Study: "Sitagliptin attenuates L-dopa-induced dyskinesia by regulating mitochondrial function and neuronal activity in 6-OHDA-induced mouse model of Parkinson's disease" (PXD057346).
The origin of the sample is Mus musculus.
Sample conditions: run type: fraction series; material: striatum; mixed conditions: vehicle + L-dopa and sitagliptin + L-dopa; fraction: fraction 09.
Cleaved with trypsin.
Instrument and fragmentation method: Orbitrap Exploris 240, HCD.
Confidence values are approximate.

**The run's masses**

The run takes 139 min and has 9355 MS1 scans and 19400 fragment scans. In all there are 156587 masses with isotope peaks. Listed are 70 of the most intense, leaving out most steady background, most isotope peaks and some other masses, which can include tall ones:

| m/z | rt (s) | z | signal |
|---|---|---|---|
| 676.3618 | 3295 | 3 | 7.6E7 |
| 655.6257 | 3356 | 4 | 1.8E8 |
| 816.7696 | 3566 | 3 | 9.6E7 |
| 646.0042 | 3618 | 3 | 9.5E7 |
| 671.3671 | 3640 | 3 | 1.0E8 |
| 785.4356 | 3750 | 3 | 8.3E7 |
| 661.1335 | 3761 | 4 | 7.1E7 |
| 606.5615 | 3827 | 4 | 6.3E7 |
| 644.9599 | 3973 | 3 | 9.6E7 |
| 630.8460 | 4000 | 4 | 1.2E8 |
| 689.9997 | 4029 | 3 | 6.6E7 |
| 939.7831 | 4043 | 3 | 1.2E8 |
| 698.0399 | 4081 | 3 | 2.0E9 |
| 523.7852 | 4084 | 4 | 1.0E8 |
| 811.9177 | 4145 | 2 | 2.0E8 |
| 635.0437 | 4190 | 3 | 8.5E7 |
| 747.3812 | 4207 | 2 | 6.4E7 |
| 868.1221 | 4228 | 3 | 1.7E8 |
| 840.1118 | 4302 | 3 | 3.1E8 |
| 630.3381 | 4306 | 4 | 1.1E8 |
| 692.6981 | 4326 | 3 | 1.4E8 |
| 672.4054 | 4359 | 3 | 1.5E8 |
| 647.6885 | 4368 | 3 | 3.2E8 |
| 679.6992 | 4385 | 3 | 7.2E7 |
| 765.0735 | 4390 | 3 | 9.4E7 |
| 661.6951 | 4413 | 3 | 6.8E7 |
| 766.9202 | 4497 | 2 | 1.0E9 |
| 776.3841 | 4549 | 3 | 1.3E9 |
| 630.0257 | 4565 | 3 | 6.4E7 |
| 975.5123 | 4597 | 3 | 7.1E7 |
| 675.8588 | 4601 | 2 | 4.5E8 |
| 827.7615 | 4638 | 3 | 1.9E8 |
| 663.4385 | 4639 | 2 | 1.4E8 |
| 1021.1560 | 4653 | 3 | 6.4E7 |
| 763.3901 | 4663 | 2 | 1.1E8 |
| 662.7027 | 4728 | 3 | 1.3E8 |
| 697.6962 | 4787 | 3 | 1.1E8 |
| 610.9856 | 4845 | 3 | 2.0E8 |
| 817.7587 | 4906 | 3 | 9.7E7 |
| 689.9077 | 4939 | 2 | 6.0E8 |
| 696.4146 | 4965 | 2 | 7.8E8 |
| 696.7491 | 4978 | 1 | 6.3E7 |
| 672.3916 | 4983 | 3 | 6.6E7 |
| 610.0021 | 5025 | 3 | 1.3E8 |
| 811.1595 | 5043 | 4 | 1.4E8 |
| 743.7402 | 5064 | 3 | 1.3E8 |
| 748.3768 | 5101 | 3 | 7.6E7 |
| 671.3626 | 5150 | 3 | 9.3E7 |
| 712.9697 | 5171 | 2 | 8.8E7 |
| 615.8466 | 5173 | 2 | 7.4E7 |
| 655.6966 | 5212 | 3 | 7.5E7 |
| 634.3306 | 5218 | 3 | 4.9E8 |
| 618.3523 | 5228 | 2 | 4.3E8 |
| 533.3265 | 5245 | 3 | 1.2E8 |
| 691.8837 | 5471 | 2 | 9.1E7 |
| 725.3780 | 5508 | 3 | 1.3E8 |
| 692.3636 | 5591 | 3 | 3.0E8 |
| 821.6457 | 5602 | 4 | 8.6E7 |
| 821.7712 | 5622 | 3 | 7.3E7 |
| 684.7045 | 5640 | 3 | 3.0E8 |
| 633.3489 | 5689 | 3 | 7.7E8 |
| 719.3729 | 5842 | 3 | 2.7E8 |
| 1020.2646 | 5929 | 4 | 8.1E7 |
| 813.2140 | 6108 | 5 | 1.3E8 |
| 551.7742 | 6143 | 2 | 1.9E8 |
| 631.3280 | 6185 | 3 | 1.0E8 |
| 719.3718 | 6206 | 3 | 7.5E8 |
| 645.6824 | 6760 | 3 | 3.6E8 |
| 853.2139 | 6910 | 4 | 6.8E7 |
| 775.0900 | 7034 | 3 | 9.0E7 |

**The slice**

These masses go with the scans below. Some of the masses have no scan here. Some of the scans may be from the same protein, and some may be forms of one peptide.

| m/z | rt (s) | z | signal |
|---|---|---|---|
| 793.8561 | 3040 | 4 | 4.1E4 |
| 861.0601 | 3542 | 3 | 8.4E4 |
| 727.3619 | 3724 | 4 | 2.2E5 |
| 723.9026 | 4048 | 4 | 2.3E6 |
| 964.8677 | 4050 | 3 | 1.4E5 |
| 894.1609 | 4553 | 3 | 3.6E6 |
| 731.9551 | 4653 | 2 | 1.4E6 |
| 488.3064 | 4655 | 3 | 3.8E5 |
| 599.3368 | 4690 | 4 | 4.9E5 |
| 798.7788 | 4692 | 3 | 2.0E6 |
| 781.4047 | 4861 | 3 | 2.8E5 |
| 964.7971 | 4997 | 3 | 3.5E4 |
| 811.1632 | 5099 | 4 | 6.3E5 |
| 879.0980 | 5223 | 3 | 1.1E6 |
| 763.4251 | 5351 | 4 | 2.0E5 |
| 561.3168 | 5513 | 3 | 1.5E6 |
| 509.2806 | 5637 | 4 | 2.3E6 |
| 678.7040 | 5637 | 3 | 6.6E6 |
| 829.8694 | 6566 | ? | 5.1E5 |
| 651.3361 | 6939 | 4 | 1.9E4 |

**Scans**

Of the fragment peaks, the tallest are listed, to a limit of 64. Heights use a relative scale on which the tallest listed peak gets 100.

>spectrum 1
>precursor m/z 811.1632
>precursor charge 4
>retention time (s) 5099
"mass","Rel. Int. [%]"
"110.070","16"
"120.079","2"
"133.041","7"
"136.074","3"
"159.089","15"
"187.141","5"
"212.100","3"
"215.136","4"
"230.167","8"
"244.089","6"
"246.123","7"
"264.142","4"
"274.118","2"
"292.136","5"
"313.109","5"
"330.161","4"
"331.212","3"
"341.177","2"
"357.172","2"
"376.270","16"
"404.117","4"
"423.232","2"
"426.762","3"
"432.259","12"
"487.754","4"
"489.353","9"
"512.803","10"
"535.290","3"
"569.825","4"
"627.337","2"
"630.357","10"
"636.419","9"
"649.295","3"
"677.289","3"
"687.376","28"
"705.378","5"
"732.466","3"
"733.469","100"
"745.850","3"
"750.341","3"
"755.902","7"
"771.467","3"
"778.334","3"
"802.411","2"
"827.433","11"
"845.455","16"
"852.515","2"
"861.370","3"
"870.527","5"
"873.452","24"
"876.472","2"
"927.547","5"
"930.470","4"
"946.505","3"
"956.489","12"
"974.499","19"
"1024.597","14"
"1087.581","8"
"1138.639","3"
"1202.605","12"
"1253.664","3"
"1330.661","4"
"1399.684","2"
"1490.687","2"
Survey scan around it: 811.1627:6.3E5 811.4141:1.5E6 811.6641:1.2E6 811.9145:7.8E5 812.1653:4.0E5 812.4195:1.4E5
Explained peaks: {"immonium H": 110.07, "immonium F": 120.08, "immonium C(cam)": 133.04, "immonium W": 159.09, "TL-CO internal": 187.14, "NP internal": 212.10, "TL internal": 215.14, "cleaved tag": 230.17, "DQ internal": 244.09, "C(cam)I-CO internal": 246.12, "C(cam)I internal": 274.12, "PGH internal": 292.14, "TLD internal": 330.16, "b1": 331.21, "LDQ internal": 357.17, "y1": 376.27, "DQC(cam) internal": 404.12, "b2": 432.26, "y2": 489.35, "y7²⁺": 512.80, "y8²⁺": 569.83, "y9²⁺": 627.34, "b4": 630.36, "y3": 636.42, "b5": 687.38, "y11²⁺": 705.38, "y4": 733.47, "y12²⁺": 755.90, "a6": 845.46, "y5": 870.53, "b6": 873.45, "y14²⁺": 876.47, "y6": 927.55, "a7": 946.51, "y15²⁺": 956.49, "b7": 974.50, "y7": 1024.60, "b8": 1087.58, "y8": 1138.64, "b9": 1202.61, "y9": 1253.66, "b10": 1330.66, "b11": 1490.69}
Likeliest peptide: (tmt)-TTPTGWTLDQC(cam)IQTGVDNPGHPFIK(tmt) (prob. 0.99)

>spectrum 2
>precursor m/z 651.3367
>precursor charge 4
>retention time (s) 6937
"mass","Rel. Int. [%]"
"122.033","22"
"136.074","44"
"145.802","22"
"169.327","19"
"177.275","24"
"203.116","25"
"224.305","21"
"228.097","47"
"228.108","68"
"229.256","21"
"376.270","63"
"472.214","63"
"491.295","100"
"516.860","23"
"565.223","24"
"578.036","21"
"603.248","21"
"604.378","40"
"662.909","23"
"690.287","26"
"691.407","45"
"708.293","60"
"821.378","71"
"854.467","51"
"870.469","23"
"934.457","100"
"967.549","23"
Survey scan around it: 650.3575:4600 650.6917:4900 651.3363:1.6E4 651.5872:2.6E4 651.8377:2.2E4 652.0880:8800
Explained peaks: {"immonium Y": 136.07, "y1": 376.27, "PLM(ox)N internal": 472.21, "y2": 491.30, "y3": 604.38, "b4-H2O": 690.29, "y4": 691.41, "b4": 708.29, "b5": 821.38, "y5": 854.47, "b6": 934.46, "y6": 967.55}
Likeliest peptide: (tmt)-DM(ox)ESLLPLM(ox)NMVIYSIDK(tmt) (prob. 0.55) / (tmt)-DM(ox)ESLLPLMNM(ox)VIYSIDK(tmt) (prob. 0.45)
The fragments leave the site open.

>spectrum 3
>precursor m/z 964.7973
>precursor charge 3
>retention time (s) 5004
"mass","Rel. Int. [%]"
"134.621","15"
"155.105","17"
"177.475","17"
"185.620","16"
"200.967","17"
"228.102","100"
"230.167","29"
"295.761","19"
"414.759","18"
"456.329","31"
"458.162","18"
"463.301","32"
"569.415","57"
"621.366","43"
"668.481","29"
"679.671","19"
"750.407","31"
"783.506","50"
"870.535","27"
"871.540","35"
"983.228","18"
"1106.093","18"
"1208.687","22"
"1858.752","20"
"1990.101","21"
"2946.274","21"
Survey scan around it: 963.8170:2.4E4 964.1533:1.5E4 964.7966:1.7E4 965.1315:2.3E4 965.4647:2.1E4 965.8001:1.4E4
Explained peaks: {"cleaved tag": 230.17, "b2": 456.33, "PGMGD internal": 458.16, "y2": 463.30, "b3": 569.42, "y4": 621.37, "b4": 668.48, "y5": 750.41, "b5": 783.51, "b6": 870.54}
Likeliest peptide: (tmt)-ILLVDSPGMGDGEDEQQEEGTSK(tmt) (prob. 0.90)

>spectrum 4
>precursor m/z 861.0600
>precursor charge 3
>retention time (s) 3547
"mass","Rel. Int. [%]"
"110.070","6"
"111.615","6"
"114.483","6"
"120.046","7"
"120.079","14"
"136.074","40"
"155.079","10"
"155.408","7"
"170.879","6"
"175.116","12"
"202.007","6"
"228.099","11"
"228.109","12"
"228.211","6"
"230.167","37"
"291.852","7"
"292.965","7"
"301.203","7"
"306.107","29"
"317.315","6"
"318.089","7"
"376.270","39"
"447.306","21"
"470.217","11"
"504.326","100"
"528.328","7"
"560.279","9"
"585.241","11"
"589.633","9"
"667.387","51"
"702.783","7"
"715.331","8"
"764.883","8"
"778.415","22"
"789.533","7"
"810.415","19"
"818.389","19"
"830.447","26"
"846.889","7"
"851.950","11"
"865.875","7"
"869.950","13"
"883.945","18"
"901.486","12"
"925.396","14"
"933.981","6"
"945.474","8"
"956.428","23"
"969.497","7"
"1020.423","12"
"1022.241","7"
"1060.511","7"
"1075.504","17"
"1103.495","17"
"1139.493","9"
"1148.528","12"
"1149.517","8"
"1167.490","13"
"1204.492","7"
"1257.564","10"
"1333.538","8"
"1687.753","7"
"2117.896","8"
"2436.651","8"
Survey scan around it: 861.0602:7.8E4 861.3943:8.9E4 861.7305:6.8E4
Explained peaks: {"immonium F": 120.08, "immonium Y": 136.07, "PG internal": 155.08, "cleaved tag": 230.17, "b3": 306.11, "SDD internal": 318.09, "y1": 376.27, "y2": 447.31, "PGLSD internal": 470.22, "y3": 504.33, "PGLSDD internal": 585.24, "y4": 667.39, "y5": 830.45, "y6": 945.47, "b9-CH4SO": 956.43, "b9": 1020.42, "b10-CH4SO": 1103.50, "a10": 1139.49, "b10": 1167.49, "b12-CH4SO": 1257.56}
Likeliest peptide: TGM(ox)IESNRDFPGLSDDYYGAK(tmt) (prob. 0.99)

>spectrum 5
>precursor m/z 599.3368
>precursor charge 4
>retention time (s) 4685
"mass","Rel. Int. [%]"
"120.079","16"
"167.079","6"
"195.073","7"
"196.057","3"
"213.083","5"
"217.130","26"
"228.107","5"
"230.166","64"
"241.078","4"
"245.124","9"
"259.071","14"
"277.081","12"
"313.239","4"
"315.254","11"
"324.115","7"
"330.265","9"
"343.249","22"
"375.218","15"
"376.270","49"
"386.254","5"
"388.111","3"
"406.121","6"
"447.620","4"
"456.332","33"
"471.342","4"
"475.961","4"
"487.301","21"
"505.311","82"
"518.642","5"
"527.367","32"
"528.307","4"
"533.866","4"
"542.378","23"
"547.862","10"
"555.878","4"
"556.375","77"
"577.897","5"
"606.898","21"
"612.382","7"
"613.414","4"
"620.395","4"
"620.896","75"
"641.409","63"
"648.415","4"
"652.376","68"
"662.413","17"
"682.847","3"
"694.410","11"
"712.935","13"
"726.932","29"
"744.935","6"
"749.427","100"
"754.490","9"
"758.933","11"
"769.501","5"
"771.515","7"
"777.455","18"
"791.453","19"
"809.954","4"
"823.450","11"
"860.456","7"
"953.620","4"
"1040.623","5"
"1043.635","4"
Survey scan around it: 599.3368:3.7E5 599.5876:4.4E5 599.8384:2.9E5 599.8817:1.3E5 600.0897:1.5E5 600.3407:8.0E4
Explained peaks: {"immonium F": 120.08, "PF-CO internal": 217.13, "cleaved tag": 230.17, "PF internal": 245.12, "EM(ox)-H2O internal": 259.07, "EM(ox) internal": 277.08, "a1": 315.25, "b1": 343.25, "y4²⁺": 375.22, "y1": 376.27, "EM(ox)E-H2O internal": 388.11, "EM(ox)E internal": 406.12, "b2": 456.33, "LK(tmt) internal": 471.34, "y2-H2O": 487.30, "y2": 505.31, "b3": 527.37, "b6-NH3²⁺": 547.86, "b6²⁺": 556.38, "b7-NH3²⁺": 612.38, "a4": 613.41, "b7²⁺": 620.90, "b4": 641.41, "y3": 652.38, "b8²⁺": 694.41, "y4": 749.43, "b5": 754.49, "b9²⁺": 758.93, "b10²⁺": 823.45, "y5-H2O": 860.46}
Likeliest peptide: (tmt)-LLANLK(tmt)EM(ox)EEPFEK(tmt) (prob. 0.99)

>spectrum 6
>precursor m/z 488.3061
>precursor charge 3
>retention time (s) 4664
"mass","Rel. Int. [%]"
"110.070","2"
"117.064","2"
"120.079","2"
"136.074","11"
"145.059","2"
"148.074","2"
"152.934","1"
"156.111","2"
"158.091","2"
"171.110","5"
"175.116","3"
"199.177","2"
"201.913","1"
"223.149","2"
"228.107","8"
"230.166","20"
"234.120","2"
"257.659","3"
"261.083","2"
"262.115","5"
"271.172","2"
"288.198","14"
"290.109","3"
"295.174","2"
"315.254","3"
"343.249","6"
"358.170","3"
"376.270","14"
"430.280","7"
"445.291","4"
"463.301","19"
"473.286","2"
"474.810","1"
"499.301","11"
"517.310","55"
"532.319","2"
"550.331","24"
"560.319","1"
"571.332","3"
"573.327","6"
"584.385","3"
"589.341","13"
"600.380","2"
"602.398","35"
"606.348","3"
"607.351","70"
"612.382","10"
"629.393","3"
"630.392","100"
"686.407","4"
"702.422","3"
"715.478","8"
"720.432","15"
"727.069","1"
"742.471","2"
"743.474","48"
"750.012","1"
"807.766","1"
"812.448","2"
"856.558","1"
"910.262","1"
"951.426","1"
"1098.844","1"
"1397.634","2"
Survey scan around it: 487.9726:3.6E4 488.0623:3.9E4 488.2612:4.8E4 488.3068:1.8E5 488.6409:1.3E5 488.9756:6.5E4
Explained peaks: {"GS-CO internal": 117.06, "GS internal": 145.06, "IG internal": 171.11, "y2-H2O²⁺": 223.15, "cleaved tag": 230.17, "y4-H2O²⁺": 295.17, "a1": 315.25, "b1": 343.25, "y1": 376.27, "b2": 430.28, "y2-H2O": 445.29, "y2": 463.30, "b3-H2O": 499.30, "b3": 517.31, "y3-H2O": 532.32, "y3": 550.33, "y4-H2O": 589.34, "a4": 602.40, "y4": 607.35, "b4-H2O": 612.38, "b4": 630.39, "y5-H2O": 702.42, "a5": 715.48, "y5": 720.43, "b5": 743.47, "b6": 856.56}
Likeliest peptide: (tmt)-LSSLIIGSSK(tmt) (prob. 0.99)

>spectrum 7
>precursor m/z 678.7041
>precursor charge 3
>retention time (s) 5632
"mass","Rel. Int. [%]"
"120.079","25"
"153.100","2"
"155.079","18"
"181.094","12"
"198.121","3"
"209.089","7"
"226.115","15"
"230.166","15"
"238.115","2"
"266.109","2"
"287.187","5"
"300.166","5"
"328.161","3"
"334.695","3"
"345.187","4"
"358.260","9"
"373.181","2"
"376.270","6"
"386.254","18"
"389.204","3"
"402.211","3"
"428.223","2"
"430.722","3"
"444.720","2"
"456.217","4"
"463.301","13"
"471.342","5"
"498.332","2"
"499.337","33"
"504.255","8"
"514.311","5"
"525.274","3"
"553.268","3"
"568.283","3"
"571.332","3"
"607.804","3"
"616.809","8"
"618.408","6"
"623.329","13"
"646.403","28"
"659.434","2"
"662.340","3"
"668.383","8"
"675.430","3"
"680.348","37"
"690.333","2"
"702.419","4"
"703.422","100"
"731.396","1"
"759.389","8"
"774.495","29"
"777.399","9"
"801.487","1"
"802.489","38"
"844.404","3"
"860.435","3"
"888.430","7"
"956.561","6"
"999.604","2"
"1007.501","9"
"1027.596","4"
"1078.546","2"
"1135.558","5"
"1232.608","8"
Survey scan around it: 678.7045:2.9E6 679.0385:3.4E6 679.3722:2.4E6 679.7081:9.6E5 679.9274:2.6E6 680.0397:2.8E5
Explained peaks: {"immonium F": 120.08, "T(-h2o)P-CO internal": 153.10, "PG internal": 155.08, "T(-h2o)P internal": 181.09, "PGA internal": 226.12, "cleaved tag": 230.17, "T(-h2o)PG internal": 238.12, "b1": 287.19, "FT(-h2o)P internal": 328.16, "a2": 358.26, "PGAF internal": 373.18, "y1": 376.27, "b2": 386.25, "y5²⁺": 389.20, "y6²⁺": 430.72, "PGAFT(-h2o) internal": 456.22, "y2": 463.30, "a3": 471.34, "b3": 499.34, "y7²⁺": 504.26, "PGAFT(-h2o)P internal": 553.27, "y9²⁺": 568.28, "y10-H2O²⁺": 607.80, "y10²⁺": 616.81, "a4": 618.41, "y3": 623.33, "b4": 646.40, "y4-H2O": 662.34, "a5": 675.43, "y4": 680.35, "b5": 703.42, "y5-H2O": 759.39, "a6": 774.50, "y5": 777.40, "b6": 802.49, "y6": 860.44, "b8": 956.56, "a9": 999.60, "y7": 1007.50, "b9": 1027.60, "y8": 1078.55, "y9": 1135.56, "y10": 1232.61}
Likeliest peptide: (tmt)-GVLFGVPGAFT(-h2o)PGC(cam)SK(tmt) (prob. 0.90)

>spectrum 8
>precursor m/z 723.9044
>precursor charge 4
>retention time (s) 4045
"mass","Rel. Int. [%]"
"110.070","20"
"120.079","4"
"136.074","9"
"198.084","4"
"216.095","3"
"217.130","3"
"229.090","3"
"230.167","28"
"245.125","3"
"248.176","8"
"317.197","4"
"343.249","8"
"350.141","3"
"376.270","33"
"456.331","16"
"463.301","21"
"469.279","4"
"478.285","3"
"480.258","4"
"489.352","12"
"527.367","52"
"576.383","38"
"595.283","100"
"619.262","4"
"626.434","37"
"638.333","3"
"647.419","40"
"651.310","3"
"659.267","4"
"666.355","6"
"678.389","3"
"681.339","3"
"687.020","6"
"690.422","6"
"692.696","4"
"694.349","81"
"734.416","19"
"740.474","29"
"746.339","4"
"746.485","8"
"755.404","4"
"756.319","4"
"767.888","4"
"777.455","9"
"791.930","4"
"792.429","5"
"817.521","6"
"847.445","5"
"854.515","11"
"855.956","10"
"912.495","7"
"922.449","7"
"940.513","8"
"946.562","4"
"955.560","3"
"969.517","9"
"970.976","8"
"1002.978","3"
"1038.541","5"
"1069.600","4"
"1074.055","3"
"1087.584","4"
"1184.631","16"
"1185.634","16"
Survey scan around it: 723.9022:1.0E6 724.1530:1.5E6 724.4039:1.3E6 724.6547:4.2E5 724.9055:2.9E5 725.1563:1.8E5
Explained peaks: {"immonium H": 110.07, "NT-H2O internal": 198.08, "NT internal": 216.10, "NN internal": 229.09, "cleaved tag": 230.17, "b1": 343.25, "y1": 376.27, "b2": 456.33, "y2": 489.35, "b3": 527.37, "y3": 576.38, "b4": 626.43, "y4": 647.42, "b16³⁺": 692.70, "y11²⁺": 734.42, "b5": 740.47, "y5": 746.49, "y12²⁺": 791.93, "y12²⁺ M+1": 792.43, "y6": 817.52, "y13-NH3²⁺": 847.45, "b6": 854.52, "y13²⁺": 855.96, "y14²⁺": 912.50, "y7": 946.56, "b7": 955.56, "y15²⁺": 969.52, "b16²⁺": 1038.54, "b8": 1069.60, "b17²⁺": 1074.06}
Likeliest peptide: (tmt)-LLAVNNTNLQDVRHEEAVASLK(tmt) (prob. 0.99)
Likely co-fragmented peptide: (tmt)-SYDVPPPPM(ox)EPDHPFYSNISK(tmt), 4+, precursor 723.60. Ions: y2 463.30, b2 480.26, b3 595.28, y4 690.42, b4 694.35, y5 777.46, y6 940.51, y7 1087.58, y8 1184.63

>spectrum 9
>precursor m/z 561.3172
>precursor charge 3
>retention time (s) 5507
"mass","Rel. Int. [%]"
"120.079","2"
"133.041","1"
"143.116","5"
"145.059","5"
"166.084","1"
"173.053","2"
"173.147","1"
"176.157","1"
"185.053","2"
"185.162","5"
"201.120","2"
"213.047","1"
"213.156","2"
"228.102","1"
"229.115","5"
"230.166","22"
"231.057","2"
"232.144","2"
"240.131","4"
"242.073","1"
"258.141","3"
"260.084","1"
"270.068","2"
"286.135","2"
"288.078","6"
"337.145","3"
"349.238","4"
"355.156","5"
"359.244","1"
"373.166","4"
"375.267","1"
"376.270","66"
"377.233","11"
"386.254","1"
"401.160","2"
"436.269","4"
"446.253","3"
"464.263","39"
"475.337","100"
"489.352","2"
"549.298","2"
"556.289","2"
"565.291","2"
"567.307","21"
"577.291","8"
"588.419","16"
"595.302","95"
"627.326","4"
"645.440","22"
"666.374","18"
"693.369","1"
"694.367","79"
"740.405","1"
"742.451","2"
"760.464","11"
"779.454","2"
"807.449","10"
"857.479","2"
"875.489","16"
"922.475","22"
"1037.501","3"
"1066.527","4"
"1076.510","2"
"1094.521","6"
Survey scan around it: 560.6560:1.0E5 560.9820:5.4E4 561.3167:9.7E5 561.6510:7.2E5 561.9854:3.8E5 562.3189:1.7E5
Explained peaks: {"immonium F": 120.08, "N(deam)G-CO internal": 145.06, "N(deam)G internal": 173.05, "VI-CO internal": 185.16, "ID-CO internal": 201.12, "VI internal": 213.16, "ID internal": 229.12, "cleaved tag": 230.17, "DN(deam) internal": 231.06, "N(deam)GI internal": 286.14, "DN(deam)G internal": 288.08, "a1": 349.24, "y1-NH3": 359.24, "y1": 376.27, "b1": 377.23, "IDN(deam)G internal": 401.16, "a2": 436.27, "b2-H2O": 446.25, "b2": 464.26, "y2": 475.34, "a3": 567.31, "b3-H2O": 577.29, "y3": 588.42, "b3": 595.30, "y4": 645.44, "a4": 666.37, "b4": 694.37, "y5": 760.46, "a5": 779.45, "b5": 807.45, "y6-H2O": 857.48, "y6": 875.49, "b6": 922.48, "b7": 1037.50, "a8": 1066.53, "b8-H2O": 1076.51, "b8": 1094.52}
Likeliest peptide: (tmt)-FSMVIDN(deam)GIVK(tmt) (prob. 0.99)

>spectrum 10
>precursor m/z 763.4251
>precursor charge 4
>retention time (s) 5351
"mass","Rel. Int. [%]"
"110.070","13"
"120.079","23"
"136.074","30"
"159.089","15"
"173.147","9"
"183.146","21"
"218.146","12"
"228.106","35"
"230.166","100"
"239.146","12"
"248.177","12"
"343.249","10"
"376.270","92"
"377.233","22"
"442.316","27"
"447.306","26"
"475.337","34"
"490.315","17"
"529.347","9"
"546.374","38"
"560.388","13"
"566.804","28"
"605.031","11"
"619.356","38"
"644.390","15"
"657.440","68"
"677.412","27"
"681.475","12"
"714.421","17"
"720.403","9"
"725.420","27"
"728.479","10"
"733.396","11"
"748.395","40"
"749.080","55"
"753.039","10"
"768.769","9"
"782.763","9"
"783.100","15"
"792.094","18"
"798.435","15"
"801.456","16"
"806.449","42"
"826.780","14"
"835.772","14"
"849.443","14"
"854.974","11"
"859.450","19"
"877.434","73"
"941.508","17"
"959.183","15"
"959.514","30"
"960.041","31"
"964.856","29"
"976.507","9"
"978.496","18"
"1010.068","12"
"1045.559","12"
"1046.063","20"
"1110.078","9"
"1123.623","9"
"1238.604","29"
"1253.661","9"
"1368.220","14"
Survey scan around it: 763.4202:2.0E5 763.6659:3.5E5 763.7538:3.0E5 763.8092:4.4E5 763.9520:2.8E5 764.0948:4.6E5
Explained peaks: {"immonium F": 120.08, "immonium Y": 136.07, "cleaved tag": 230.17, "y1": 376.27, "b1": 377.23, "y2": 475.34, "b2": 490.32, "y3-NH3": 529.35, "y3": 546.37, "b7²⁺": 566.80, "b11³⁺": 605.03, "b3": 619.36, "y4": 677.41, "PLLK(tmt) internal": 681.48, "a4": 720.40, "y15³⁺": 725.42, "b4": 748.40, "b15³⁺": 749.08, "b16³⁺": 792.09, "y10²⁺": 798.44, "y5": 806.45, "b17³⁺": 835.77, "a5": 849.44, "y11²⁺": 854.97, "b18³⁺": 859.45, "b5": 877.43, "y13²⁺": 960.04, "b6": 976.51, "y7": 978.50, "y9": 1238.60}
Likeliest peptide: (tmt)-FLEEEVRPLLK(tmt)PYGN(deam)EMAVK(tmt) (prob. 0.98)

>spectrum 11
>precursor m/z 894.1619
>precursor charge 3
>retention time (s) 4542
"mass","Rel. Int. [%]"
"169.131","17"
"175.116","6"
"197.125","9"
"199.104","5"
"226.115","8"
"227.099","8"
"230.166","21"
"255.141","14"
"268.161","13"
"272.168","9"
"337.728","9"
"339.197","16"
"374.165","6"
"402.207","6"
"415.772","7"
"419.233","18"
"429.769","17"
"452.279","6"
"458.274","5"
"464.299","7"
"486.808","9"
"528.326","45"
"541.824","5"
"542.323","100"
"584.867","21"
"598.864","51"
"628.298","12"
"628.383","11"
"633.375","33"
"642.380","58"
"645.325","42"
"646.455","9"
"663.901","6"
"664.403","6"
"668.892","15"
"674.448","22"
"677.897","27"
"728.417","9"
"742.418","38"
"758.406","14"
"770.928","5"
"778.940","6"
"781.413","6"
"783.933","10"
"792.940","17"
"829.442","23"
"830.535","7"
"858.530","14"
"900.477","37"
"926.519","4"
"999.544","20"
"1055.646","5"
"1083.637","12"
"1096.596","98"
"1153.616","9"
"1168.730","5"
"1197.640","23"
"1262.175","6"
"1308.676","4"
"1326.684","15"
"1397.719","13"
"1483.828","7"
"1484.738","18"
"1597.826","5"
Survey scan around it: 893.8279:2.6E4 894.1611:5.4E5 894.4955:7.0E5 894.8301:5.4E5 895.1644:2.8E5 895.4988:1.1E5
Explained peaks: {"PV-CO internal": 169.13, "y1": 175.12, "PV internal": 197.13, "TP internal": 199.10, "PQ internal": 226.12, "PE internal": 227.10, "cleaved tag": 230.17, "y2-NH3": 255.14, "PVA internal": 268.16, "y2": 272.17, "b2²⁺": 337.73, "PQL internal": 339.20, "PEF internal": 374.17, "y3-NH3": 402.21, "y3": 419.23, "b4²⁺": 429.77, "PVAAL internal": 452.28, "b6²⁺": 542.32, "b7²⁺": 598.86, "y5-NH3": 628.30, "b8-H2O²⁺": 633.38, "b8²⁺": 642.38, "y5": 645.33, "a2": 646.46, "b9-H2O²⁺": 668.89, "b2": 674.45, "b9²⁺": 677.90, "b10²⁺": 742.42, "y6": 758.41, "b11-H2O²⁺": 783.93, "b11²⁺": 792.94, "y7": 829.44, "a4": 830.54, "b4": 858.53, "y8": 900.48, "b14²⁺": 926.52, "y9": 999.54, "a6": 1055.65, "b6": 1083.64, "y10": 1096.60, "y11": 1197.64, "y12-H2O": 1308.68, "y12": 1326.68, "y13": 1397.72, "b10": 1483.83, "y14": 1484.74, "y15": 1597.83}
Likeliest peptide: (tmt)-SK(tmt)PSPQLSAETPVAALPEFPR (prob. 0.99)

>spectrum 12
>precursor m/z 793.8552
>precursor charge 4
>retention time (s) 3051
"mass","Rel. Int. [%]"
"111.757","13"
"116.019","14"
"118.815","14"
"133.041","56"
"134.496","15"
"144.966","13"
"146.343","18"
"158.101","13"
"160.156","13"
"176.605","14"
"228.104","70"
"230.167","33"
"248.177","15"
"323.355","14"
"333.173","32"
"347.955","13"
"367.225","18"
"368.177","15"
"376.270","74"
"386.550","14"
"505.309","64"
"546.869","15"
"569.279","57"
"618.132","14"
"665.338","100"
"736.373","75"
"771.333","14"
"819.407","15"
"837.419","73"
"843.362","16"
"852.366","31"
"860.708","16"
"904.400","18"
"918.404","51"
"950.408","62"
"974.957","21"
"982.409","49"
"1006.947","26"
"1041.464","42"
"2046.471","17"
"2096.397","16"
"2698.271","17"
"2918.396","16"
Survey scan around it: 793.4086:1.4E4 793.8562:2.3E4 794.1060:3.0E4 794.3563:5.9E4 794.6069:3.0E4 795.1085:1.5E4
Explained peaks: {"immonium C(cam)": 133.04, "cleaved tag": 230.17, "y3²⁺": 333.17, "b1": 367.23, "y1": 376.27, "y2": 505.31, "b3": 569.28, "y3": 665.34, "y4": 736.37, "y5-H2O": 819.41, "y5": 837.42, "b12-H2O²⁺": 843.36, "b12²⁺": 852.37, "b14²⁺": 982.41}
Likeliest peptide: (tmt)-HSDM(ox)PEEM(ox)RVETMELC(cam)VTAC(cam)EK(tmt) (prob. 0.85) / other (prob. 0.15)

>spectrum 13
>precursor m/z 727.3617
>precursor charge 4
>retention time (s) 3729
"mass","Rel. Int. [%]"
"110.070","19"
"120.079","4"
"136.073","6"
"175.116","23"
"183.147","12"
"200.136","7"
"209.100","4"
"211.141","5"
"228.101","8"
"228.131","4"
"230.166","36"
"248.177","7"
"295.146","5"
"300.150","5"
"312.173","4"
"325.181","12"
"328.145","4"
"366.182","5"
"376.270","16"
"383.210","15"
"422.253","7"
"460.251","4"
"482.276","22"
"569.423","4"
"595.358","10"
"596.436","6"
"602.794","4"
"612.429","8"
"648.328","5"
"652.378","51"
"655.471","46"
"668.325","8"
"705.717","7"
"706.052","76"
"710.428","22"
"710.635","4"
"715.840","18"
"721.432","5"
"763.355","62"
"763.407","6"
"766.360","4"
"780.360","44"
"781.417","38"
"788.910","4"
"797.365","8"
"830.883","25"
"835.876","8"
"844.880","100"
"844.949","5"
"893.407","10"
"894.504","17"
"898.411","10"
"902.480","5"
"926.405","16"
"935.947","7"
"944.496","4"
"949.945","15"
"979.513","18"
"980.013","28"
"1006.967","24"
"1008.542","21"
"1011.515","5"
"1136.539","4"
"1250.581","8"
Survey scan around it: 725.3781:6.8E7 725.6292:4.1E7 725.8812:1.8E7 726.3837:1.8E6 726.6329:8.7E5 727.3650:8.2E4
Explained peaks: {"immonium H": 110.07, "y1": 175.12, "PL-CO internal": 183.15, "LN-CO internal": 200.14, "AH internal": 209.10, "PL internal": 211.14, "LN internal": 228.13, "cleaved tag": 230.17, "y2-NH3": 295.15, "LEG internal": 300.15, "y2": 312.17, "PLN internal": 325.18, "TPE internal": 328.15, "y3-NH3": 366.18, "y3": 383.21, "b2": 460.25, "y4": 482.28, "y5": 595.36, "b9²⁺": 602.79, "b4": 648.33, "y6": 652.38, "PSRTPE internal": 668.33, "b11²⁺": 715.84, "b5": 763.36, "y7-H2O": 763.41, "b12²⁺": 780.36, "y7": 781.42, "b13-H2O²⁺": 835.88, "b13²⁺": 844.88, "b14²⁺": 893.41, "y8": 894.50, "b15²⁺": 949.95, "b16²⁺": 1006.97, "y9": 1008.54}
Likeliest peptide: (tmt)-ETTSDPSRTPEEEPLNLEGLVAHR (prob. 0.99)

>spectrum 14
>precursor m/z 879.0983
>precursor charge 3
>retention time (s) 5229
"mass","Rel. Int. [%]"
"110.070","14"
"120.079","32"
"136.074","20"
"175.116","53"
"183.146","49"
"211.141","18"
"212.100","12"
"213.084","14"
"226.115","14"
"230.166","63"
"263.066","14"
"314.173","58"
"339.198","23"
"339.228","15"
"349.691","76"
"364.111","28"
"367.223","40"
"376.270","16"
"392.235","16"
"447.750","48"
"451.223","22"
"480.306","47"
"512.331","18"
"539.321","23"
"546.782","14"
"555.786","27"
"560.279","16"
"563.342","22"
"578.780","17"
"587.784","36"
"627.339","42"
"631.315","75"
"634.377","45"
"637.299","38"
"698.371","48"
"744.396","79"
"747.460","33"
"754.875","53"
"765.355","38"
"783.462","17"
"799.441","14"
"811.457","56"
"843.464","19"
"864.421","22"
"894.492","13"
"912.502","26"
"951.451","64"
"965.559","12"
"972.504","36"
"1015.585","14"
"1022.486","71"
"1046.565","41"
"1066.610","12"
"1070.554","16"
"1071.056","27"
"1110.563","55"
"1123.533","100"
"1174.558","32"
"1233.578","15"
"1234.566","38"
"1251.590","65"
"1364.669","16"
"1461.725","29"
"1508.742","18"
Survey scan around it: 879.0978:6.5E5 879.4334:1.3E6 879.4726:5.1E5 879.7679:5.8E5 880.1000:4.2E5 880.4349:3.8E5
Explained peaks: {"immonium H": 110.07, "immonium F": 120.08, "y1": 175.12, "PL-CO internal": 183.15, "PL internal": 211.14, "DP internal": 213.08, "y3²⁺": 226.12, "cleaved tag": 230.17, "M(ox)D internal": 263.07, "b3²⁺": 314.17, "PLQ internal": 339.20, "a1": 339.23, "b4²⁺": 349.69, "TM(ox)D internal": 364.11, "b1": 367.22, "b6-H2O²⁺": 447.75, "y3": 451.22, "b2": 480.31, "b3-CH4SO": 563.34, "b8-H2O²⁺": 578.78, "b8²⁺": 587.78, "b3": 627.34, "b4-CH4SO": 634.38, "y4": 637.30, "b4": 698.37, "b5-CH4SO": 747.46, "y5": 765.36, "a5": 783.46, "b5": 811.46, "y6": 864.42, "b6-H2O": 894.49, "b6": 912.50, "y7": 951.45, "y8": 1022.49, "b8-CH4SO": 1110.56, "y9": 1123.53, "b8": 1174.56, "y10-H2O": 1233.58, "y10-NH3": 1234.57, "y10": 1251.59, "y11": 1364.67, "y12": 1461.73}
Likeliest peptide: (tmt)-HLM(ox)ALTM(ox)DPLQTASVQWFER (prob. 0.99)

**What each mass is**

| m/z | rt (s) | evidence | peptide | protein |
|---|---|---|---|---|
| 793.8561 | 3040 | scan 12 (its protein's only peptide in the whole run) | (tmt)-HSDM(ox)PEEM(ox)RVETMELC(cam)VTAC(cam)EK(tmt) | Dnal4 (rests on one peptide) |
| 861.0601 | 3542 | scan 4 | TGM(ox)IESNRDFPGLSDDYYGAK(tmt) | Dlg3 |
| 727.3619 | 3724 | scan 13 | (tmt)-ETTSDPSRTPEEEPLNLEGLVAHR | Tns1 |
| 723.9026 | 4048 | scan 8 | (tmt)-LLAVNNTNLQDVRHEEAVASLK(tmt) | Dlg3 |
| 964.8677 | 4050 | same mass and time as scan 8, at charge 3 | (tmt)-LLAVNNTNLQDVRHEEAVASLK(tmt) | Dlg3 |
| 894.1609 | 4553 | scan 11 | (tmt)-SK(tmt)PSPQLSAETPVAALPEFPR | Tns1 |
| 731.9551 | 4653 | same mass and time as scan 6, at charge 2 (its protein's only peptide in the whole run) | (tmt)-LSSLIIGSSK(tmt) | Larp4b (rests on one peptide) |
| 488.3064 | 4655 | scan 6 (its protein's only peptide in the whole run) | (tmt)-LSSLIIGSSK(tmt) | Larp4b (rests on one peptide) |
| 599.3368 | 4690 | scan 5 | (tmt)-LLANLK(tmt)EM(ox)EEPFEK(tmt) | Adsl |
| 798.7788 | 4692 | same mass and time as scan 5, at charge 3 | (tmt)-LLANLK(tmt)EM(ox)EEPFEK(tmt) | Adsl |
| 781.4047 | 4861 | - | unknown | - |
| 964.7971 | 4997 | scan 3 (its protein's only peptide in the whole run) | (tmt)-ILLVDSPGMGDGEDEQQEEGTSK(tmt) | Gtf3c4 (rests on one peptide) |
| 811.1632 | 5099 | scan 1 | (tmt)-TTPTGWTLDQC(cam)IQTGVDNPGHPFIK(tmt) | Ckmt1 |
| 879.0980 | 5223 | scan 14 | (tmt)-HLM(ox)ALTM(ox)DPLQTASVQWFER | Adsl |
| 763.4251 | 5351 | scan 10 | (tmt)-FLEEEVRPLLK(tmt)PYGN(deam)EMAVK(tmt) | Adsl |
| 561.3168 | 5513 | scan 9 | (tmt)-FSMVIDN(deam)GIVK(tmt) | Prdx5 |
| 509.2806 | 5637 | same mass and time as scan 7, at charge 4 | (tmt)-GVLFGVPGAFT(-h2o)PGC(cam)SK(tmt) | Prdx5 |
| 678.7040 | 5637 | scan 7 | (tmt)-GVLFGVPGAFT(-h2o)PGC(cam)SK(tmt) | Prdx5 |
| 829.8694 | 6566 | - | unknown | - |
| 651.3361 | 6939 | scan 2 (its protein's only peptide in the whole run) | (tmt)-DM(ox)ESLLPLM(ox)NMVIYSIDK(tmt) (site uncertain) | Ccdc47 (rests on one peptide) |

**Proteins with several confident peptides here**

- Scans 4 and 8: 2 peptides of Disks large homolog 3 (Dlg3, P70175). These scans cover residues 296-317 and 602-622 of its 849 residues.
- Scans 5, 10 and 14: 3 peptides of Adenylosuccinate lyase (Adsl, P54822). These scans cover residues 271-284, 310-329 and 460-479 of its 484 residues.
- Scans 7 and 9: 2 peptides of Peroxiredoxin-5, mitochondrial (Prdx5, P99029). These scans cover residues 83-98 and 177-187 of its 210 residues.
- Scans 11 and 13: 2 peptides of Tensin-1 (Tns1, E9Q0S6). These scans cover residues 844-864 and 1007-1030 of its 1888 residues.